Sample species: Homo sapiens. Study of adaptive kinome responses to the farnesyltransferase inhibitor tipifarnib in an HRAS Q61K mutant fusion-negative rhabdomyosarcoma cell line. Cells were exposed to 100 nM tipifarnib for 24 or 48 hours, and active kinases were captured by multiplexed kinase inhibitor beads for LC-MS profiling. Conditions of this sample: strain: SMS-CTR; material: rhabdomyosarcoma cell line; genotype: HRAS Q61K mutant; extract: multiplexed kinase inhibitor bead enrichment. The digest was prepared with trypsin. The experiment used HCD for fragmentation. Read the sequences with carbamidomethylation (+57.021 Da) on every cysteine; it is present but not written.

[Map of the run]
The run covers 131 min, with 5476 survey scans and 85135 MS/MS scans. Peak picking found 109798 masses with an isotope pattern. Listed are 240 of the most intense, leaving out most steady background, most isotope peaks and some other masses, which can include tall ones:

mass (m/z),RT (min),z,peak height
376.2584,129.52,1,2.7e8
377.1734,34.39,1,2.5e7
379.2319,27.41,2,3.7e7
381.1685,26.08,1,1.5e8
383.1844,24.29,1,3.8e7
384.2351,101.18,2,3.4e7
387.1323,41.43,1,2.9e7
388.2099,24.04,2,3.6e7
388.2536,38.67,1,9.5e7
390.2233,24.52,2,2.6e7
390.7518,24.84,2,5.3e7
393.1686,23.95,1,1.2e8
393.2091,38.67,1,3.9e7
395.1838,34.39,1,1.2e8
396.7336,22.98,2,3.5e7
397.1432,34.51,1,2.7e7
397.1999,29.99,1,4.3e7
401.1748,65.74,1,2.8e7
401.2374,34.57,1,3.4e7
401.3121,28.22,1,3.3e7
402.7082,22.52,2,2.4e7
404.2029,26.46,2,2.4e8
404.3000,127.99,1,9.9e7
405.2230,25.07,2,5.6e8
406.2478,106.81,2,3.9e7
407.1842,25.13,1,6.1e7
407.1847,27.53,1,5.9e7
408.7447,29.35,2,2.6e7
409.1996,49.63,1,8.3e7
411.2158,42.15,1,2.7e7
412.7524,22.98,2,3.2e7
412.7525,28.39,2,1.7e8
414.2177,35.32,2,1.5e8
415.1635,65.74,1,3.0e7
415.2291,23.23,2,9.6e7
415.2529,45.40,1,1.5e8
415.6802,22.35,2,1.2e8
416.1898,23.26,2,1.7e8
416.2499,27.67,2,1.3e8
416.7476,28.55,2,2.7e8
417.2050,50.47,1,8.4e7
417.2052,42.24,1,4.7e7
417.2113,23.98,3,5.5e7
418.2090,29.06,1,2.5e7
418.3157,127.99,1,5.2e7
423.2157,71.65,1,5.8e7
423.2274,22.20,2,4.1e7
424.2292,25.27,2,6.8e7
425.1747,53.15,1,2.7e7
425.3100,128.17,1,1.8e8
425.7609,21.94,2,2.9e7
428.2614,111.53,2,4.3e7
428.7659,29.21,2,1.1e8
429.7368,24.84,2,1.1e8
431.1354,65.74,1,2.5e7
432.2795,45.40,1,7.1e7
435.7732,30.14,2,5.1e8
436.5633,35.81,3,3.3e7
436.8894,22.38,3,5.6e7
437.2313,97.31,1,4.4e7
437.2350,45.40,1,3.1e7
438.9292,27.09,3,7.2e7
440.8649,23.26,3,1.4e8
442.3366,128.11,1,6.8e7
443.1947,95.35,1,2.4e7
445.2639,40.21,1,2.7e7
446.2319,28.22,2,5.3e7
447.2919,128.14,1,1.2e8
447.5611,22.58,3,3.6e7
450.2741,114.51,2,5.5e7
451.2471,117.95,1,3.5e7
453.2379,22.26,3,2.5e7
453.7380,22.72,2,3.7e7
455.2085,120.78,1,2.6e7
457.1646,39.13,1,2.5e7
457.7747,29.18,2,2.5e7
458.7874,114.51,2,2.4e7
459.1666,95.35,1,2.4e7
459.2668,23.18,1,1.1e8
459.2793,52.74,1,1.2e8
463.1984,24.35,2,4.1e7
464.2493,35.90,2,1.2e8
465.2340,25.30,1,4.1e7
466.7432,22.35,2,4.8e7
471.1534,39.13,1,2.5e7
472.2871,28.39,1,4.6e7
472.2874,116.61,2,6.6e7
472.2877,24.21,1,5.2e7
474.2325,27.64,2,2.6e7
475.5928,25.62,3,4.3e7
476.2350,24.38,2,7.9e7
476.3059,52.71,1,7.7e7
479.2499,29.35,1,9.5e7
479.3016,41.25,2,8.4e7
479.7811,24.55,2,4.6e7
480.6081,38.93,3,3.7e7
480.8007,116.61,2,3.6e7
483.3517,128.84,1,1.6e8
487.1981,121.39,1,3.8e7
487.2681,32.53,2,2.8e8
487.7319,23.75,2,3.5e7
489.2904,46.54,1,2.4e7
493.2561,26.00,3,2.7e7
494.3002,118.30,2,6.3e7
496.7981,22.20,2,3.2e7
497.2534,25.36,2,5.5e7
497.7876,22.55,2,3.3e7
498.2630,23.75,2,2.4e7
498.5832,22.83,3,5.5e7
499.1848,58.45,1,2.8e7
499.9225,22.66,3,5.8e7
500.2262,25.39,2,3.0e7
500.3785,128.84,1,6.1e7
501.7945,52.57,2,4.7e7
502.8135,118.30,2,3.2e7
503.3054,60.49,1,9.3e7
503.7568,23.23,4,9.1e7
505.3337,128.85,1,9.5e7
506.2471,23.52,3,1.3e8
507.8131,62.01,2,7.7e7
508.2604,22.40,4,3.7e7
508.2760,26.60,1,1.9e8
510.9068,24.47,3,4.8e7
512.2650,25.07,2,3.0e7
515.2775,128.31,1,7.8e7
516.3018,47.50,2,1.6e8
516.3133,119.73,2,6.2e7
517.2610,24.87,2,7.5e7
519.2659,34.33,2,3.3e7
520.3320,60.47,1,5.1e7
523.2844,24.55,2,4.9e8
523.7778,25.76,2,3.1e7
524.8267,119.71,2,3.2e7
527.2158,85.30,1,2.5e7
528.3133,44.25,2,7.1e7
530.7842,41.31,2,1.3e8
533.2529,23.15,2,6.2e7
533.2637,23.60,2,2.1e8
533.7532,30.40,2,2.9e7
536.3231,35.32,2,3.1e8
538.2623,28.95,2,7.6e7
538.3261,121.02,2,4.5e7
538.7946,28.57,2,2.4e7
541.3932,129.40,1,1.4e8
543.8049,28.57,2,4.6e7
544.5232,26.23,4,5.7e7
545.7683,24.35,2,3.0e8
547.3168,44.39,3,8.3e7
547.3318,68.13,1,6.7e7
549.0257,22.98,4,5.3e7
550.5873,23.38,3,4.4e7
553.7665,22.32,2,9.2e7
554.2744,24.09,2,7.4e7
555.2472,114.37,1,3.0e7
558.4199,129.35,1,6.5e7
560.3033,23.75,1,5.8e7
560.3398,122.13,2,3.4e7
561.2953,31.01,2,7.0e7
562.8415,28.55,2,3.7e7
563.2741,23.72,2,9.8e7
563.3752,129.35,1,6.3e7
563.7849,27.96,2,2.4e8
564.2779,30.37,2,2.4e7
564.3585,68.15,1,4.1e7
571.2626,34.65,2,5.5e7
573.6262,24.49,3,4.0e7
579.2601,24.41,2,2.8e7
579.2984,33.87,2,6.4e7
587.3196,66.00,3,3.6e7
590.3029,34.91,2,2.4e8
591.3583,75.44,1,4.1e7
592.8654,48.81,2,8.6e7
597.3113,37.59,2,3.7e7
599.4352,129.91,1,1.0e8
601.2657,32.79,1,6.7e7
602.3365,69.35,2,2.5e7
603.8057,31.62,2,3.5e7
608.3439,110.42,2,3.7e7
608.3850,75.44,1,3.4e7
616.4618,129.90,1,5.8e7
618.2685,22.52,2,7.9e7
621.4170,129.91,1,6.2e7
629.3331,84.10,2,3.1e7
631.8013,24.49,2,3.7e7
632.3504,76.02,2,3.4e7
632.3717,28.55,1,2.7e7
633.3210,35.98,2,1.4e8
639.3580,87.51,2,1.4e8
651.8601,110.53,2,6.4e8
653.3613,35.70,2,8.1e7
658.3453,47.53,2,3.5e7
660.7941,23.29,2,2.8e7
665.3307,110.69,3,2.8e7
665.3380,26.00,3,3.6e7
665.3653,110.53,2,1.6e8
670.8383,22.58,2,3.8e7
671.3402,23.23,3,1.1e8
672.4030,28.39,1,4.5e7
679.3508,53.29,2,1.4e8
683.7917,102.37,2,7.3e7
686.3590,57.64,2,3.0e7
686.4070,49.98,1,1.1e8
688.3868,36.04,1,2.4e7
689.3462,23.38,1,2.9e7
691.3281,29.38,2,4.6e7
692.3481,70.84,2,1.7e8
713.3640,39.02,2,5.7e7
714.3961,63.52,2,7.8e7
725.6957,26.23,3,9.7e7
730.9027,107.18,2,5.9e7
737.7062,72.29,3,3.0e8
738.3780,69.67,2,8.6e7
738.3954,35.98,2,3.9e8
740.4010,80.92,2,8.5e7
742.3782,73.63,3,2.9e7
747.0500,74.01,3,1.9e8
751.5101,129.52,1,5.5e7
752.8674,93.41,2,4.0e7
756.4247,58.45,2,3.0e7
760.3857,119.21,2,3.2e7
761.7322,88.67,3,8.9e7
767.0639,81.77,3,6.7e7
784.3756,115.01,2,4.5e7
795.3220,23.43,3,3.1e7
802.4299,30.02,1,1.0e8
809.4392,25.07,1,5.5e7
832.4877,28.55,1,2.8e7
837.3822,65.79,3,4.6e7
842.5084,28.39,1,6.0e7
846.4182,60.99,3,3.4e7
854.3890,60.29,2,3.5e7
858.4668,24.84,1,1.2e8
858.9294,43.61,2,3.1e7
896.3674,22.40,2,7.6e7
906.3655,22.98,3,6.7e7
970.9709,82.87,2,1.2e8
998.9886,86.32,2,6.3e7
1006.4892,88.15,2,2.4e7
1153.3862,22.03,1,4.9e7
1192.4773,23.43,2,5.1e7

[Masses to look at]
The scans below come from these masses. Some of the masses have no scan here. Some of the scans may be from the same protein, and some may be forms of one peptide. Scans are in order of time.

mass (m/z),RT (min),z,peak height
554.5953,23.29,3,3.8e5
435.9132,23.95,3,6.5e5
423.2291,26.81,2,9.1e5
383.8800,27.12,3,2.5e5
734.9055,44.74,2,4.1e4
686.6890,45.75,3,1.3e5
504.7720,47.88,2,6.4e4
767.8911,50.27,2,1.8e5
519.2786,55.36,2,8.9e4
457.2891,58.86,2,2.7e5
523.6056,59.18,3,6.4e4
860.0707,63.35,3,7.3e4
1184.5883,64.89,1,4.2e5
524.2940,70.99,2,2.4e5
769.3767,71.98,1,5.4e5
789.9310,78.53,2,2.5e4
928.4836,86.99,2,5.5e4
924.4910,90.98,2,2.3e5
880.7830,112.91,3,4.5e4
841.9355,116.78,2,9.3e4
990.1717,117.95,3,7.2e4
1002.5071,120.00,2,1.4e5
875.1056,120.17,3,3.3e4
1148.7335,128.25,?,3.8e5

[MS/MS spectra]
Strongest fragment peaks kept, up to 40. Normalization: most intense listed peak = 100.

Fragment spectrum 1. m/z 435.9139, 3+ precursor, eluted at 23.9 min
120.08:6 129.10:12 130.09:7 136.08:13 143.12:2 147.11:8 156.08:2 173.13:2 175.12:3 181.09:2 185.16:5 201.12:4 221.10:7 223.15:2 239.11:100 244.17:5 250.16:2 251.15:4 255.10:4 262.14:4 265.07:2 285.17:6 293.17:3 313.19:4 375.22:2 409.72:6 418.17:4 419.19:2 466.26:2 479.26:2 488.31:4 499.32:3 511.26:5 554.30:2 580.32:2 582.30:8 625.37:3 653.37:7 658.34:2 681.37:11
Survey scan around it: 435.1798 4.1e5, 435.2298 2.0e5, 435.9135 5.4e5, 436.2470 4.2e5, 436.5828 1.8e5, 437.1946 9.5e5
Candidates:
1) RQPEAVHLLDK, probability 99%
Labelled peaks:
| m/z | ion |
|---|---|
| 129.10 | y1-H2O |
| 130.09 | y1-NH3 |
| 147.11 | y1 |
| 262.14 | y2 |
| 285.17 | b2 |
| 313.19 | y5++ |
| 375.22 | y3 |
| 409.72 | b7++ |
| 466.26 | b8++ |
| 479.26 | internal HLLD |
| 488.31 | y4 |
| 511.26 | b4 |
| 554.30 | a5 |
| 580.32 | b10++ |
| 582.30 | b5 |
| 625.37 | y5 |
| 653.37 | a6 |
| 681.37 | b6 |

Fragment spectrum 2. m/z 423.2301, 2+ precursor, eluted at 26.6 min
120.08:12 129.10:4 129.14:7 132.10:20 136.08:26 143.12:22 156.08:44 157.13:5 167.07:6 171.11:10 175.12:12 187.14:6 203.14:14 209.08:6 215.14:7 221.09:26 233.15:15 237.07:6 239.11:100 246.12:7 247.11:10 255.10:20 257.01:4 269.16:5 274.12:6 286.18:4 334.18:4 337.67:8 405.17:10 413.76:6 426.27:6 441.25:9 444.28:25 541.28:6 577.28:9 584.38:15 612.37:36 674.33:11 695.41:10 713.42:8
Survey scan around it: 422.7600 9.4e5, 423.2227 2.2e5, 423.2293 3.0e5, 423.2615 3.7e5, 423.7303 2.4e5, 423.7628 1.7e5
Candidates:
1) QYIATIH, probability 60%
Labelled peaks:
| m/z | ion |
|---|---|
| 136.08 | immonium Y |
| 156.08 | y1 |
| 269.16 | y2 |
| 274.12 | b2-H2O |
| 441.25 | y4 |

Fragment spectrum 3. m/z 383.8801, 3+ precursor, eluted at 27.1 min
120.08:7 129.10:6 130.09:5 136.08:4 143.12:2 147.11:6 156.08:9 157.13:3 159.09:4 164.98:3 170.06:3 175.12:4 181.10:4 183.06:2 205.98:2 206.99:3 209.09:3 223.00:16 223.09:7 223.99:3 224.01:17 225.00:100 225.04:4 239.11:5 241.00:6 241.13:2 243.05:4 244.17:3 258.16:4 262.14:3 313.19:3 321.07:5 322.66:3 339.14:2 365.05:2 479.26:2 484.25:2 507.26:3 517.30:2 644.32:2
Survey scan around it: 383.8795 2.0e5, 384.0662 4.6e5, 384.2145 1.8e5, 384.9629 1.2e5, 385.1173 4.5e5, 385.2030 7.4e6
Relative to scan 1, the neutral mass is about 156.10 Da lighter. The peaks in common include scan 1's y1, y2 and y5++.
Candidates:
1) QPEAVHLLDK, probability 90%
Labelled peaks:
| m/z | ion |
|---|---|
| 129.10 | y1-H2O |
| 130.09 | y1-NH3 |
| 147.11 | y1 |
| 209.09 | b2-NH3 |
| 262.14 | y2 |
| 313.19 | y5++ |
| 322.66 | b6-H2O++ |
| 507.26 | b5-H2O |
| 644.32 | b6-H2O |

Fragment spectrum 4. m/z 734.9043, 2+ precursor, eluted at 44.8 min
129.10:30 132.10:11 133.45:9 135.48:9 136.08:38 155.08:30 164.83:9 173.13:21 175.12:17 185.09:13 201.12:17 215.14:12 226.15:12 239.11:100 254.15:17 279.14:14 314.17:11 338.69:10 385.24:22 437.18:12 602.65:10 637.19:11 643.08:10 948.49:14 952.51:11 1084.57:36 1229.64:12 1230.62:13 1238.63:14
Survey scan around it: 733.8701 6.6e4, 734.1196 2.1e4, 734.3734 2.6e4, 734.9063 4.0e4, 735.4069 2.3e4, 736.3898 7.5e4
Candidates:
1) KPVSTTNLQDPGVL, probability 85%
Labelled peaks:
| m/z | ion |
|---|---|
| 132.10 | y1 |
| 226.15 | b2 |
| 385.24 | y4 |
| 952.51 | b9-NH3 |
| 1084.57 | b10 |
| 1238.63 | b12 |

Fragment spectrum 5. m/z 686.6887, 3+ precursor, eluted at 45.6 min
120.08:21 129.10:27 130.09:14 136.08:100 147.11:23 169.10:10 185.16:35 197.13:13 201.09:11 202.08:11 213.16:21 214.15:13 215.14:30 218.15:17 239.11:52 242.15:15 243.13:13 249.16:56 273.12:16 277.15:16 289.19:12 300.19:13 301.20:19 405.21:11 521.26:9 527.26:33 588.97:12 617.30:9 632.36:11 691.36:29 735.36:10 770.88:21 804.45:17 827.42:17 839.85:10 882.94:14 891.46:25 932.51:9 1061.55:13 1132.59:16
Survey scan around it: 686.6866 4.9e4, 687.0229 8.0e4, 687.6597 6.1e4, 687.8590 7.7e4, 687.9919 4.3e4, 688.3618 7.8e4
Candidates:
1) YLQIAQRPDEPDTLEAAK, probability 90%
Labelled peaks:
| m/z | ion |
|---|---|
| 129.10 | y1-H2O |
| 130.09 | y1-NH3 |
| 136.08 | immonium Y |
| 147.11 | y1 |
| 197.13 | internal TL-H2O |
| 201.09 | internal EA |
| 214.15 | internal LQ-CO |
| 215.14 | internal TL |
| 218.15 | y2 |
| 242.15 | internal LQ |
| 243.13 | internal LE |
| 249.16 | a2 |
| 277.15 | b2 |
| 289.19 | y3 |
| 405.21 | b3 |
| 632.36 | y6 |
| 735.36 | y13++ |
| 770.88 | y14++ |
| 827.42 | y15++ |
| 882.94 | y16-NH3++ |
| 891.46 | y16++ |

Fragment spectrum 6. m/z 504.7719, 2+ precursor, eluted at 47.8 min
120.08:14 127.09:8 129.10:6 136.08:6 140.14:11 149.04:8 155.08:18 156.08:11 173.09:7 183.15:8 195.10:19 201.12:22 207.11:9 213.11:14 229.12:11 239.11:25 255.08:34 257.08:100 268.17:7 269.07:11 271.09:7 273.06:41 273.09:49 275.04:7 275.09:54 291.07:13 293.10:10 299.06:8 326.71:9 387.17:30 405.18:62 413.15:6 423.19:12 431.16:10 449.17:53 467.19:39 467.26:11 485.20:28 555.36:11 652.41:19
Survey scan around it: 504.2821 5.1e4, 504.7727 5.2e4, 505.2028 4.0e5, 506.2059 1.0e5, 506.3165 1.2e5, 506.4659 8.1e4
Candidates:
1) EAVELPLTH, probability 25%
Labelled peaks:
| m/z | ion |
|---|---|
| 156.08 | y1 |
| 173.09 | a2 |
| 467.26 | y4 |

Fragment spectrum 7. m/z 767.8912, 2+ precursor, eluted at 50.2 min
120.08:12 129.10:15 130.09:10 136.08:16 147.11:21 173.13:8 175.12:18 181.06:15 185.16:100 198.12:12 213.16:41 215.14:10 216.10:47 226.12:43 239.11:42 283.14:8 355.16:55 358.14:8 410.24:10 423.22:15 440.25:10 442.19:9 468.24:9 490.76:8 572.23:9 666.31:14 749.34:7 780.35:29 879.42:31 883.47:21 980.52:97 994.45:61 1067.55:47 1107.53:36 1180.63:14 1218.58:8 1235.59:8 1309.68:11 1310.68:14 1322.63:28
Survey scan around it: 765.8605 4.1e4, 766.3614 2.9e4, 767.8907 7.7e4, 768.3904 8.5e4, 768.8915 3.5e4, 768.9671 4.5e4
Candidates:
1) LVSQIDVNNEFEK, probability 99%
Labelled peaks:
| m/z | ion |
|---|---|
| 120.08 | immonium F |
| 129.10 | y1-H2O |
| 130.09 | y1-NH3 |
| 147.11 | y1 |
| 185.16 | a2 |
| 213.16 | b2 |
| 216.10 | internal SQ |
| 358.14 | internal NNE |
| 410.24 | b4-H2O |
| 423.22 | y3 |
| 666.31 | y5 |
| 780.35 | y6 |
| 879.42 | y7 |
| 994.45 | y8 |
| 1107.53 | y9 |
| 1235.59 | y10 |
| 1322.63 | y11 |

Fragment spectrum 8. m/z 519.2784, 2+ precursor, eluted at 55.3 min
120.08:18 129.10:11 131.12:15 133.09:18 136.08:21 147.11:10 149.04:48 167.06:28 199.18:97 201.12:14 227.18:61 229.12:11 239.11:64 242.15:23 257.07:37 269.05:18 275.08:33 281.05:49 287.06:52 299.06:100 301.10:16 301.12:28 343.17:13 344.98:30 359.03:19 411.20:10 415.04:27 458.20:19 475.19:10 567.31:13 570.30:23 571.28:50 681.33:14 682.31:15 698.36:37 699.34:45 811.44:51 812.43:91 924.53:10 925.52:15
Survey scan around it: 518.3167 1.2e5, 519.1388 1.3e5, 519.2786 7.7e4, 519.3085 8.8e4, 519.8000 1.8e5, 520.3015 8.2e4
Candidates:
1) LDIEGLYSK, probability 50%
Labelled peaks:
| m/z | ion |
|---|---|
| 129.10 | y1-H2O |
| 136.08 | immonium Y |
| 147.11 | y1 |
| 201.12 | a2 |
| 229.12 | b2 |
| 567.31 | y5 |

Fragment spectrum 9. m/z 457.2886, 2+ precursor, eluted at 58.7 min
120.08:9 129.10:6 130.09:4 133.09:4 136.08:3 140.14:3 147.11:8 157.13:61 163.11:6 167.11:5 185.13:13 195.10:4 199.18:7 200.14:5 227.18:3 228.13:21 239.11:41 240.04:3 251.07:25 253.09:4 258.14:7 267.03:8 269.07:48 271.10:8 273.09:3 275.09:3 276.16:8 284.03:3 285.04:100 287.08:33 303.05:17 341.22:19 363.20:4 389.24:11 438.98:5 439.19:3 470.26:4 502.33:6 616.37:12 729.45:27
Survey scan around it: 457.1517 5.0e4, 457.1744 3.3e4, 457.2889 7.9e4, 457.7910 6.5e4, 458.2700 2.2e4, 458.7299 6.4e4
Candidates:
1) AILNILEK, probability 99%
Labelled peaks:
| m/z | ion |
|---|---|
| 129.10 | y1-H2O |
| 130.09 | y1-NH3 |
| 147.11 | y1 |
| 157.13 | a2 |
| 185.13 | b2 |
| 258.14 | y2-H2O |
| 276.16 | y2 |
| 341.22 | internal ILN |
| 389.24 | y3 |
| 470.26 | internal NILE |
| 502.33 | y4 |
| 616.37 | y5 |
| 729.45 | y6 |

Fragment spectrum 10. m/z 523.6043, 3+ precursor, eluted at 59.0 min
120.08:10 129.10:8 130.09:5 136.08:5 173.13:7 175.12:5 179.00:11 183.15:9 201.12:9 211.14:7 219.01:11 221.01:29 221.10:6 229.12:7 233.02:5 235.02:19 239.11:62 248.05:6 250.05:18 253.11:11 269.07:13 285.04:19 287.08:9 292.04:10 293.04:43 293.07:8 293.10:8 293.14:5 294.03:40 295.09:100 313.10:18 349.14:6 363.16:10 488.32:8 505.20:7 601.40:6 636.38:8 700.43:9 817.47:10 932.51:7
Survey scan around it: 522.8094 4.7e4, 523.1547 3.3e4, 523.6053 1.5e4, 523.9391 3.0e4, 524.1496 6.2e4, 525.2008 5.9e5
Candidates:
1) DDM[Oxidation]IHQLPLLTEK, probability 60%
Labelled peaks:
| m/z | ion |
|---|---|
| 129.10 | y1-H2O |
| 130.09 | y1-NH3 |
| 700.43 | y6 |
Probable second peptide in the scan: LDTDISLIR [z=2] - y1 175.12, b2 229.12, y4 488.32, y5 601.40, y7 817.47, y8 932.51

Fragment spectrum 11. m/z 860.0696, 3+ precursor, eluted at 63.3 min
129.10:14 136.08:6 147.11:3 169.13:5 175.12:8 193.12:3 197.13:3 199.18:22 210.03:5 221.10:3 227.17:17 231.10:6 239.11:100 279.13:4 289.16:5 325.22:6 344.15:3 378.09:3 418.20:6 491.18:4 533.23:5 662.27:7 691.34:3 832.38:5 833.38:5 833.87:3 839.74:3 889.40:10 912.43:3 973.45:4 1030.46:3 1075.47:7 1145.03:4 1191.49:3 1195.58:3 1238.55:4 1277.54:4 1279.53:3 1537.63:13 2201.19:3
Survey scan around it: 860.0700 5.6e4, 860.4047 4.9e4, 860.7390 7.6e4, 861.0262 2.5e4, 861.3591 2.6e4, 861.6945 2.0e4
Candidates:
1) LLLDDM[Oxidation]PVKPYSDGEGGIEDENR, probability 99%
Labelled peaks:
| m/z | ion |
|---|---|
| 136.08 | immonium Y |
| 175.12 | y1 |
| 199.18 | a2 |
| 227.17 | b2 |
| 289.16 | y2 |
| 325.22 | internal PVK |
| 344.15 | internal LDD |
| 378.09 | internal DDM[Oxidation] |
| 418.20 | y3 |
| 491.18 | internal LDDM[Oxidation] |
| 533.23 | y4 |
| 662.27 | y5 |
| 832.38 | y7 |
| 833.38 | y15++ |
| 889.40 | y8 |
| 1075.47 | y10 |
| 1277.54 | y12 |
| 1537.63 | y14 |

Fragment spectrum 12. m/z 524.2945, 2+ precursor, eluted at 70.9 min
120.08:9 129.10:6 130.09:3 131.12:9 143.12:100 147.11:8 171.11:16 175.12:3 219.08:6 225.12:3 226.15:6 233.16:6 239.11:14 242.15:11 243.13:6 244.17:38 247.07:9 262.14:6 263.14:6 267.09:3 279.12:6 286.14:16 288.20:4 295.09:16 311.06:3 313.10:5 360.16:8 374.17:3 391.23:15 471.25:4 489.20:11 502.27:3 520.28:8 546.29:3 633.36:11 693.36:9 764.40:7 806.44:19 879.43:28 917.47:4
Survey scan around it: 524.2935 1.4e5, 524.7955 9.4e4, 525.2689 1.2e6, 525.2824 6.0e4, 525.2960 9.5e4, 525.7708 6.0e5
Candidates:
1) LQLFEELR, probability 90%
Labelled peaks:
| m/z | ion |
|---|---|
| 120.08 | immonium F |
| 175.12 | y1 |
| 225.12 | b2-NH3 |
| 242.15 | b2 |
| 288.20 | y2 |
| 546.29 | y4 |
| 693.36 | y5 |
| 806.44 | y6 |
| 917.47 | y7-NH3 |

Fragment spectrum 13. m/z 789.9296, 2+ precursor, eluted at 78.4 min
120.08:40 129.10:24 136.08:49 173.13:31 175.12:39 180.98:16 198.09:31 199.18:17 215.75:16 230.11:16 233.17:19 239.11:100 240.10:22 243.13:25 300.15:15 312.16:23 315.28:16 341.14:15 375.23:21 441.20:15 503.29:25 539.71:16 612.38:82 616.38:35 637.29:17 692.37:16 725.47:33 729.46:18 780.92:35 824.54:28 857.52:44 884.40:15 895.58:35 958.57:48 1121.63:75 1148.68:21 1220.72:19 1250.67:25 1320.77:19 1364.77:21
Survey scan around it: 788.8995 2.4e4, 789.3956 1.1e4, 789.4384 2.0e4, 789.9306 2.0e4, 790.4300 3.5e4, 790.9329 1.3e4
Candidates:
1) QSLEYTQILQTVR, probability 99%
Labelled peaks:
| m/z | ion |
|---|---|
| 136.08 | immonium Y |
| 175.12 | y1 |
| 198.09 | b2-H2O |
| 230.11 | internal TQ |
| 243.13 | internal LE |
| 312.16 | b3-NH3 |
| 375.23 | y3 |
| 441.20 | b4-NH3 |
| 503.29 | y4 |
| 616.38 | y5 |
| 729.46 | y6 |
| 780.92 | precursor-H2O++ |
| 857.52 | y7 |
| 958.57 | y8 |
| 1121.63 | y9 |
| 1250.67 | y10 |

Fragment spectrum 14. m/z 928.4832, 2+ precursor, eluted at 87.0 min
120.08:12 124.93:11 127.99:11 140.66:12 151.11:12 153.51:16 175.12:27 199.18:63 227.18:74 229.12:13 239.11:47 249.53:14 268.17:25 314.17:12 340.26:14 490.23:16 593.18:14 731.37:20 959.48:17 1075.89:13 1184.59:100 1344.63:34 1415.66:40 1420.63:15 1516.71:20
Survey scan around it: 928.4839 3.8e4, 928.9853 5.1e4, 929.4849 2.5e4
Candidates:
1) IILTACPQDLIQAEDR, probability 99%
Labelled peaks:
| m/z | ion |
|---|---|
| 175.12 | y1 |
| 199.18 | a2 |
| 227.18 | b2 |
| 229.12 | internal DL |
| 340.26 | b3 |
| 490.23 | y4 |
| 731.37 | y6 |
| 959.48 | y8 |
| 1184.59 | y10 |
| 1344.63 | y11 |
| 1415.66 | y12 |
| 1516.71 | y13 |

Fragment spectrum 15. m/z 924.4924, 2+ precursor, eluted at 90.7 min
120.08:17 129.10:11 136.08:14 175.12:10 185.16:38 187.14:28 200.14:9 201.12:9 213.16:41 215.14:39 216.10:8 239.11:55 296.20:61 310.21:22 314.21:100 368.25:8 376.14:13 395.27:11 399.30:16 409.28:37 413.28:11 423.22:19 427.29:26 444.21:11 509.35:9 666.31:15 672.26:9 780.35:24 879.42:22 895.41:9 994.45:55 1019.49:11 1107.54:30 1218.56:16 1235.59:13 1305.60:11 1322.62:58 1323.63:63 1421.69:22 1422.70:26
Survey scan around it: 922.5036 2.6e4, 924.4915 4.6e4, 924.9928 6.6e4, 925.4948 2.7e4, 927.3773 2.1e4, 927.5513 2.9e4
Against scan 7, the neutral mass is about 313.20 Da heavier. Recurring here: that scan's y3, y5, y6, y7, y8, y9, y10 and y11.
Candidates:
1) VLTLVSQIDVNNEFEK, probability 99%
Labelled peaks:
| m/z | ion |
|---|---|
| 120.08 | immonium F |
| 129.10 | y1-H2O |
| 185.16 | a2 |
| 187.14 | internal LT-CO |
| 213.16 | b2 |
| 215.14 | internal LT |
| 216.10 | internal SQ |
| 296.20 | b3-H2O |
| 314.21 | b3 |
| 399.30 | a4 |
| 409.28 | b4-H2O |
| 423.22 | y3 |
| 427.29 | b4 |
| 444.21 | internal SQID |
| 666.31 | y5 |
| 780.35 | y6 |
| 879.42 | y7 |
| 994.45 | y8 |
| 1107.54 | y9 |
| 1218.56 | y10-NH3 |
| 1235.59 | y10 |
| 1305.60 | y11-NH3 |
| 1322.62 | y11 |
| 1323.63 | y11 M+1 |
| 1421.69 | y12 |
| 1422.70 | y12 M+1 |

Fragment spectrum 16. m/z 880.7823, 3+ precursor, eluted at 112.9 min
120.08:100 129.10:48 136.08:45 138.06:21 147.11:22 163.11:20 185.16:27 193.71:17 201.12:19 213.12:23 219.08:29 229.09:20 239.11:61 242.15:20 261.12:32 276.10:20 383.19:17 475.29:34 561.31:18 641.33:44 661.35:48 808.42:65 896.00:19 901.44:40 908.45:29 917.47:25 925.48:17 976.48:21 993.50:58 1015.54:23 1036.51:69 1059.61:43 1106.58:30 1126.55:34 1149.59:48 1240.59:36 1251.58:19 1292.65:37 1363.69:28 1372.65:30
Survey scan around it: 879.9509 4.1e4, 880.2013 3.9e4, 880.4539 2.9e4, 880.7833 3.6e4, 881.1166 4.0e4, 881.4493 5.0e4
Candidates:
1) IVSQHDLDQLQADAINAFGESLQK, probability 90%
Labelled peaks:
| m/z | ion |
|---|---|
| 120.08 | immonium F |
| 129.10 | y1-H2O |
| 147.11 | y1 |
| 185.16 | a2 |
| 201.12 | internal SL |
| 242.15 | internal QL |
| 475.29 | y4 |
| 661.35 | y6 |
| 808.42 | y7 |
| 908.45 | b8 |
| 976.48 | y9-NH3 |
| 993.50 | y9 |
| 1036.51 | b9 |
| 1106.58 | y10 |
| 1149.59 | b10 |
| 1292.65 | y12 |
| 1363.69 | y13 |

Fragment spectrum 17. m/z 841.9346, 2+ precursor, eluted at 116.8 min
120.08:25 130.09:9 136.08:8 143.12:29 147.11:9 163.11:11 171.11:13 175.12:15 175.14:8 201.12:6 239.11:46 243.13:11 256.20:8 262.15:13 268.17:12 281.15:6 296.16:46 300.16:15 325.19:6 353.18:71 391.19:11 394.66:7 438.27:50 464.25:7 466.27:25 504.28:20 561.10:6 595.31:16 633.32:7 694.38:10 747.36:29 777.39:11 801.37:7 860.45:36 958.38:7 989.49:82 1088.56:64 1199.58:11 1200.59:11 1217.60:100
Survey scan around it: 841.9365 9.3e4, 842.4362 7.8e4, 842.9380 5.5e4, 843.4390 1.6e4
Candidates:
1) [Gln->pyro-Glu]-QAIGIEVELNEIESR, probability 99%
Labelled peaks:
| m/z | ion |
|---|---|
| 143.12 | internal IG-CO |
| 171.11 | internal IG |
| 175.12 | y1 |
| 243.13 | internal IE |
| 262.15 | y2 |
| 268.17 | a3 |
| 296.16 | b3 |
| 300.16 | internal GIE |
| 325.19 | a4 |
| 353.18 | b4 |
| 391.19 | y3 |
| 438.27 | a5 |
| 466.27 | b5 |
| 504.28 | y4 |
| 595.31 | b6 |
| 633.32 | y5 |
| 694.38 | b7 |
| 747.36 | y6 |
| 860.45 | y7 |
| 989.49 | y8 |
| 1088.56 | y9 |
| 1217.60 | y10 |

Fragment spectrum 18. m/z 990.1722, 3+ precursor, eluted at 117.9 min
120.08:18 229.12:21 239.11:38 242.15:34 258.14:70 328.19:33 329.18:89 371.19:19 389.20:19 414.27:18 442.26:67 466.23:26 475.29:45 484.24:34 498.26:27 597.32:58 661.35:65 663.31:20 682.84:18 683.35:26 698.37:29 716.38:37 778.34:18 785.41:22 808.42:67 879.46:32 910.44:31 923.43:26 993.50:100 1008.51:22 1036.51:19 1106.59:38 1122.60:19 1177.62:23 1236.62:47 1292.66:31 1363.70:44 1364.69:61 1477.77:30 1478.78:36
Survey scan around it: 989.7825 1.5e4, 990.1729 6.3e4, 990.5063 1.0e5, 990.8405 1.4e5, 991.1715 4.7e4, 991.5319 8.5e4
Against scan 16, the neutral mass is about 328.17 Da heavier. Recurring here: scan 16's y4, y6, y7, y9, y10, y12 and y13. Shifted by that mass: that scan's b8 to 1236.62 (b12 here), b9 to 1364.69 (b13 here), b10 to 1477.77 (b14 here).
Candidates:
1) SGLAIVSQHDLDQLQADAINAFGESLQK, probability 99%
Labelled peaks:
| m/z | ion |
|---|---|
| 120.08 | immonium F |
| 229.12 | internal DL |
| 242.15 | internal QL |
| 258.14 | b3 |
| 329.18 | b4 |
| 371.19 | internal ADAI |
| 414.27 | a5 |
| 442.26 | b5 |
| 475.29 | y4 |
| 661.35 | y6 |
| 682.84 | b13++ |
| 683.35 | b13++ M+1 |
| 808.42 | y7 |
| 879.46 | y8 |
| 993.50 | y9 |
| 1008.51 | b10 |
| 1036.51 | b20-H2O++ |
| 1106.59 | y10 |
| 1177.62 | y11 |
| 1236.62 | b12 |
| 1292.66 | y12 |
| 1363.70 | y13 |
| 1364.69 | b13 |
| 1477.77 | b14 |
| 1478.78 | b14 M+1 |

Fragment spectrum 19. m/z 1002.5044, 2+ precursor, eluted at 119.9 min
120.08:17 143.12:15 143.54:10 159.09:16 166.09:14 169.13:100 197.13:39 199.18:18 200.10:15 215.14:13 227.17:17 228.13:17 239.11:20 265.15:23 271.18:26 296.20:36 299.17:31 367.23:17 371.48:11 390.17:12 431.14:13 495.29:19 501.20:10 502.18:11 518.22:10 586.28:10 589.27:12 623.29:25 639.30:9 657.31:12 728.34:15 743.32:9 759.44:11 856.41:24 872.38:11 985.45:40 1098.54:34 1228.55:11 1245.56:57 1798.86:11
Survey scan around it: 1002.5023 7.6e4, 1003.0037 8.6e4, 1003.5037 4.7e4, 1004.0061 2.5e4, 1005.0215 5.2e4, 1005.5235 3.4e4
Candidates:
1) ILDDEAAQELM[Oxidation]PVVAGAVF, probability 99%
Labelled peaks:
| m/z | ion |
|---|---|
| 120.08 | immonium F |
| 166.09 | y1 |
| 199.18 | a2 |
| 200.10 | internal AGA |
| 227.17 | b2 |
| 228.13 | internal VAG |
| 265.15 | y2 |
| 296.20 | internal PVV |
| 299.17 | internal VAGA |
| 367.23 | internal PVVA |
| 390.17 | internal ELM[Oxidation] |
| 431.14 | internal DDEA |
| 495.29 | internal PVVAGA |
| 518.22 | internal QELM[Oxidation] |
| 639.30 | b6-H2O |
| 657.31 | b6 |
| 728.34 | b7 |
| 759.44 | y8 |
| 856.41 | b8 |
| 985.45 | b9 |
| 1098.54 | b10 |
| 1228.55 | b11-NH3 |
| 1245.56 | b11 |

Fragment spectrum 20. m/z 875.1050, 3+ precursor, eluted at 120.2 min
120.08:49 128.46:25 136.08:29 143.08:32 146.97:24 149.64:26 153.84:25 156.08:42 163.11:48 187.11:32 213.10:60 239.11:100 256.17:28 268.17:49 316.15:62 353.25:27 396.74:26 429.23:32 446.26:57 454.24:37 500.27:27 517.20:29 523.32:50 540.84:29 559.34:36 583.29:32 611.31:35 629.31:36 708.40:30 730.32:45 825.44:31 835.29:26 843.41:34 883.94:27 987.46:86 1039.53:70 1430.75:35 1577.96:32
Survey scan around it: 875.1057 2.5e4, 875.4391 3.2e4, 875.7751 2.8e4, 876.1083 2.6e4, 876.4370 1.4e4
Candidates:
1) AALPGILSELDVDVNEGSLM[Oxidation]ELQGH, probability 90%
Labelled peaks:
| m/z | ion |
|---|---|
| 143.08 | b2 |
| 156.08 | y1 |
| 213.10 | y2 |
| 256.17 | b3 |
| 268.17 | internal LPG |
| 454.24 | y4 |
| 523.32 | b6 |
| 583.29 | y5 |
| 730.32 | y6 |
| 987.46 | y9 |

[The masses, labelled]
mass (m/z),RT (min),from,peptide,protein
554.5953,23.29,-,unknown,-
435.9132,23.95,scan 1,RQPEAVHLLDK,NUP205
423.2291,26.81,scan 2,QYIATIH (uncertain),"NUP205, if the peptide is right"
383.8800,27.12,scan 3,QPEAVHLLDK,NUP205
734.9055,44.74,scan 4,KPVSTTNLQDPGVL,NUP205
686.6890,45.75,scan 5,YLQIAQRPDEPDTLEAAK,NUP205
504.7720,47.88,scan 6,EAVELPLTH (only a guess),"PSMC4, if the peptide is right"
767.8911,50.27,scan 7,LVSQIDVNNEFEK,NUP205
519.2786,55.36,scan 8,LDIEGLYSK (only a guess),"NUP205, if the peptide is right"
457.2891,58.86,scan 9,AILNILEK,NUP205
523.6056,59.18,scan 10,DDM[Oxidation]IHQLPLLTEK (uncertain),"NUP205, if the peptide is right"
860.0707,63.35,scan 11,LLLDDM[Oxidation]PVKPYSDGEGGIEDENR,NUP205
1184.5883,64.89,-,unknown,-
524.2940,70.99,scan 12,LQLFEELR,PKM
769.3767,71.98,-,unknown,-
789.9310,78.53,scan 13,QSLEYTQILQTVR,NUP205
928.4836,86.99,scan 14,IILTACPQDLIQAEDR,NUP205
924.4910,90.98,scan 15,VLTLVSQIDVNNEFEK,NUP205
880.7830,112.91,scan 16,IVSQHDLDQLQADAINAFGESLQK,NUP205
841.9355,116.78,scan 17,[Gln->pyro-Glu]-QAIGIEVELNEIESR,NUP205
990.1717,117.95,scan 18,SGLAIVSQHDLDQLQADAINAFGESLQK,NUP205
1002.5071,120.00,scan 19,ILDDEAAQELM[Oxidation]PVVAGAVF,NUP205
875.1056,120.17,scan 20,AALPGILSELDVDVNEGSLM[Oxidation]ELQGH,NUP205
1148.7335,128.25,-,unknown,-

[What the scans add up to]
- Scans 1, 3, 4, 5, 7, 9, 11, 13, 14, 15, 16, 17, 18, 19 and 20: 15 peptides of Nuclear pore complex protein Nup205 (NUP205, Q92621). These scans cover residues 31-41, 186-201, 665-677, 683-697, 1013-1026, 1035-1042, 1142-1164, 1292-1307, 1322-1340, 1428-1445, 1683-1707 and 1950-1977 of its 2012 residues. Scans 2, 8 and 10 may belong here too.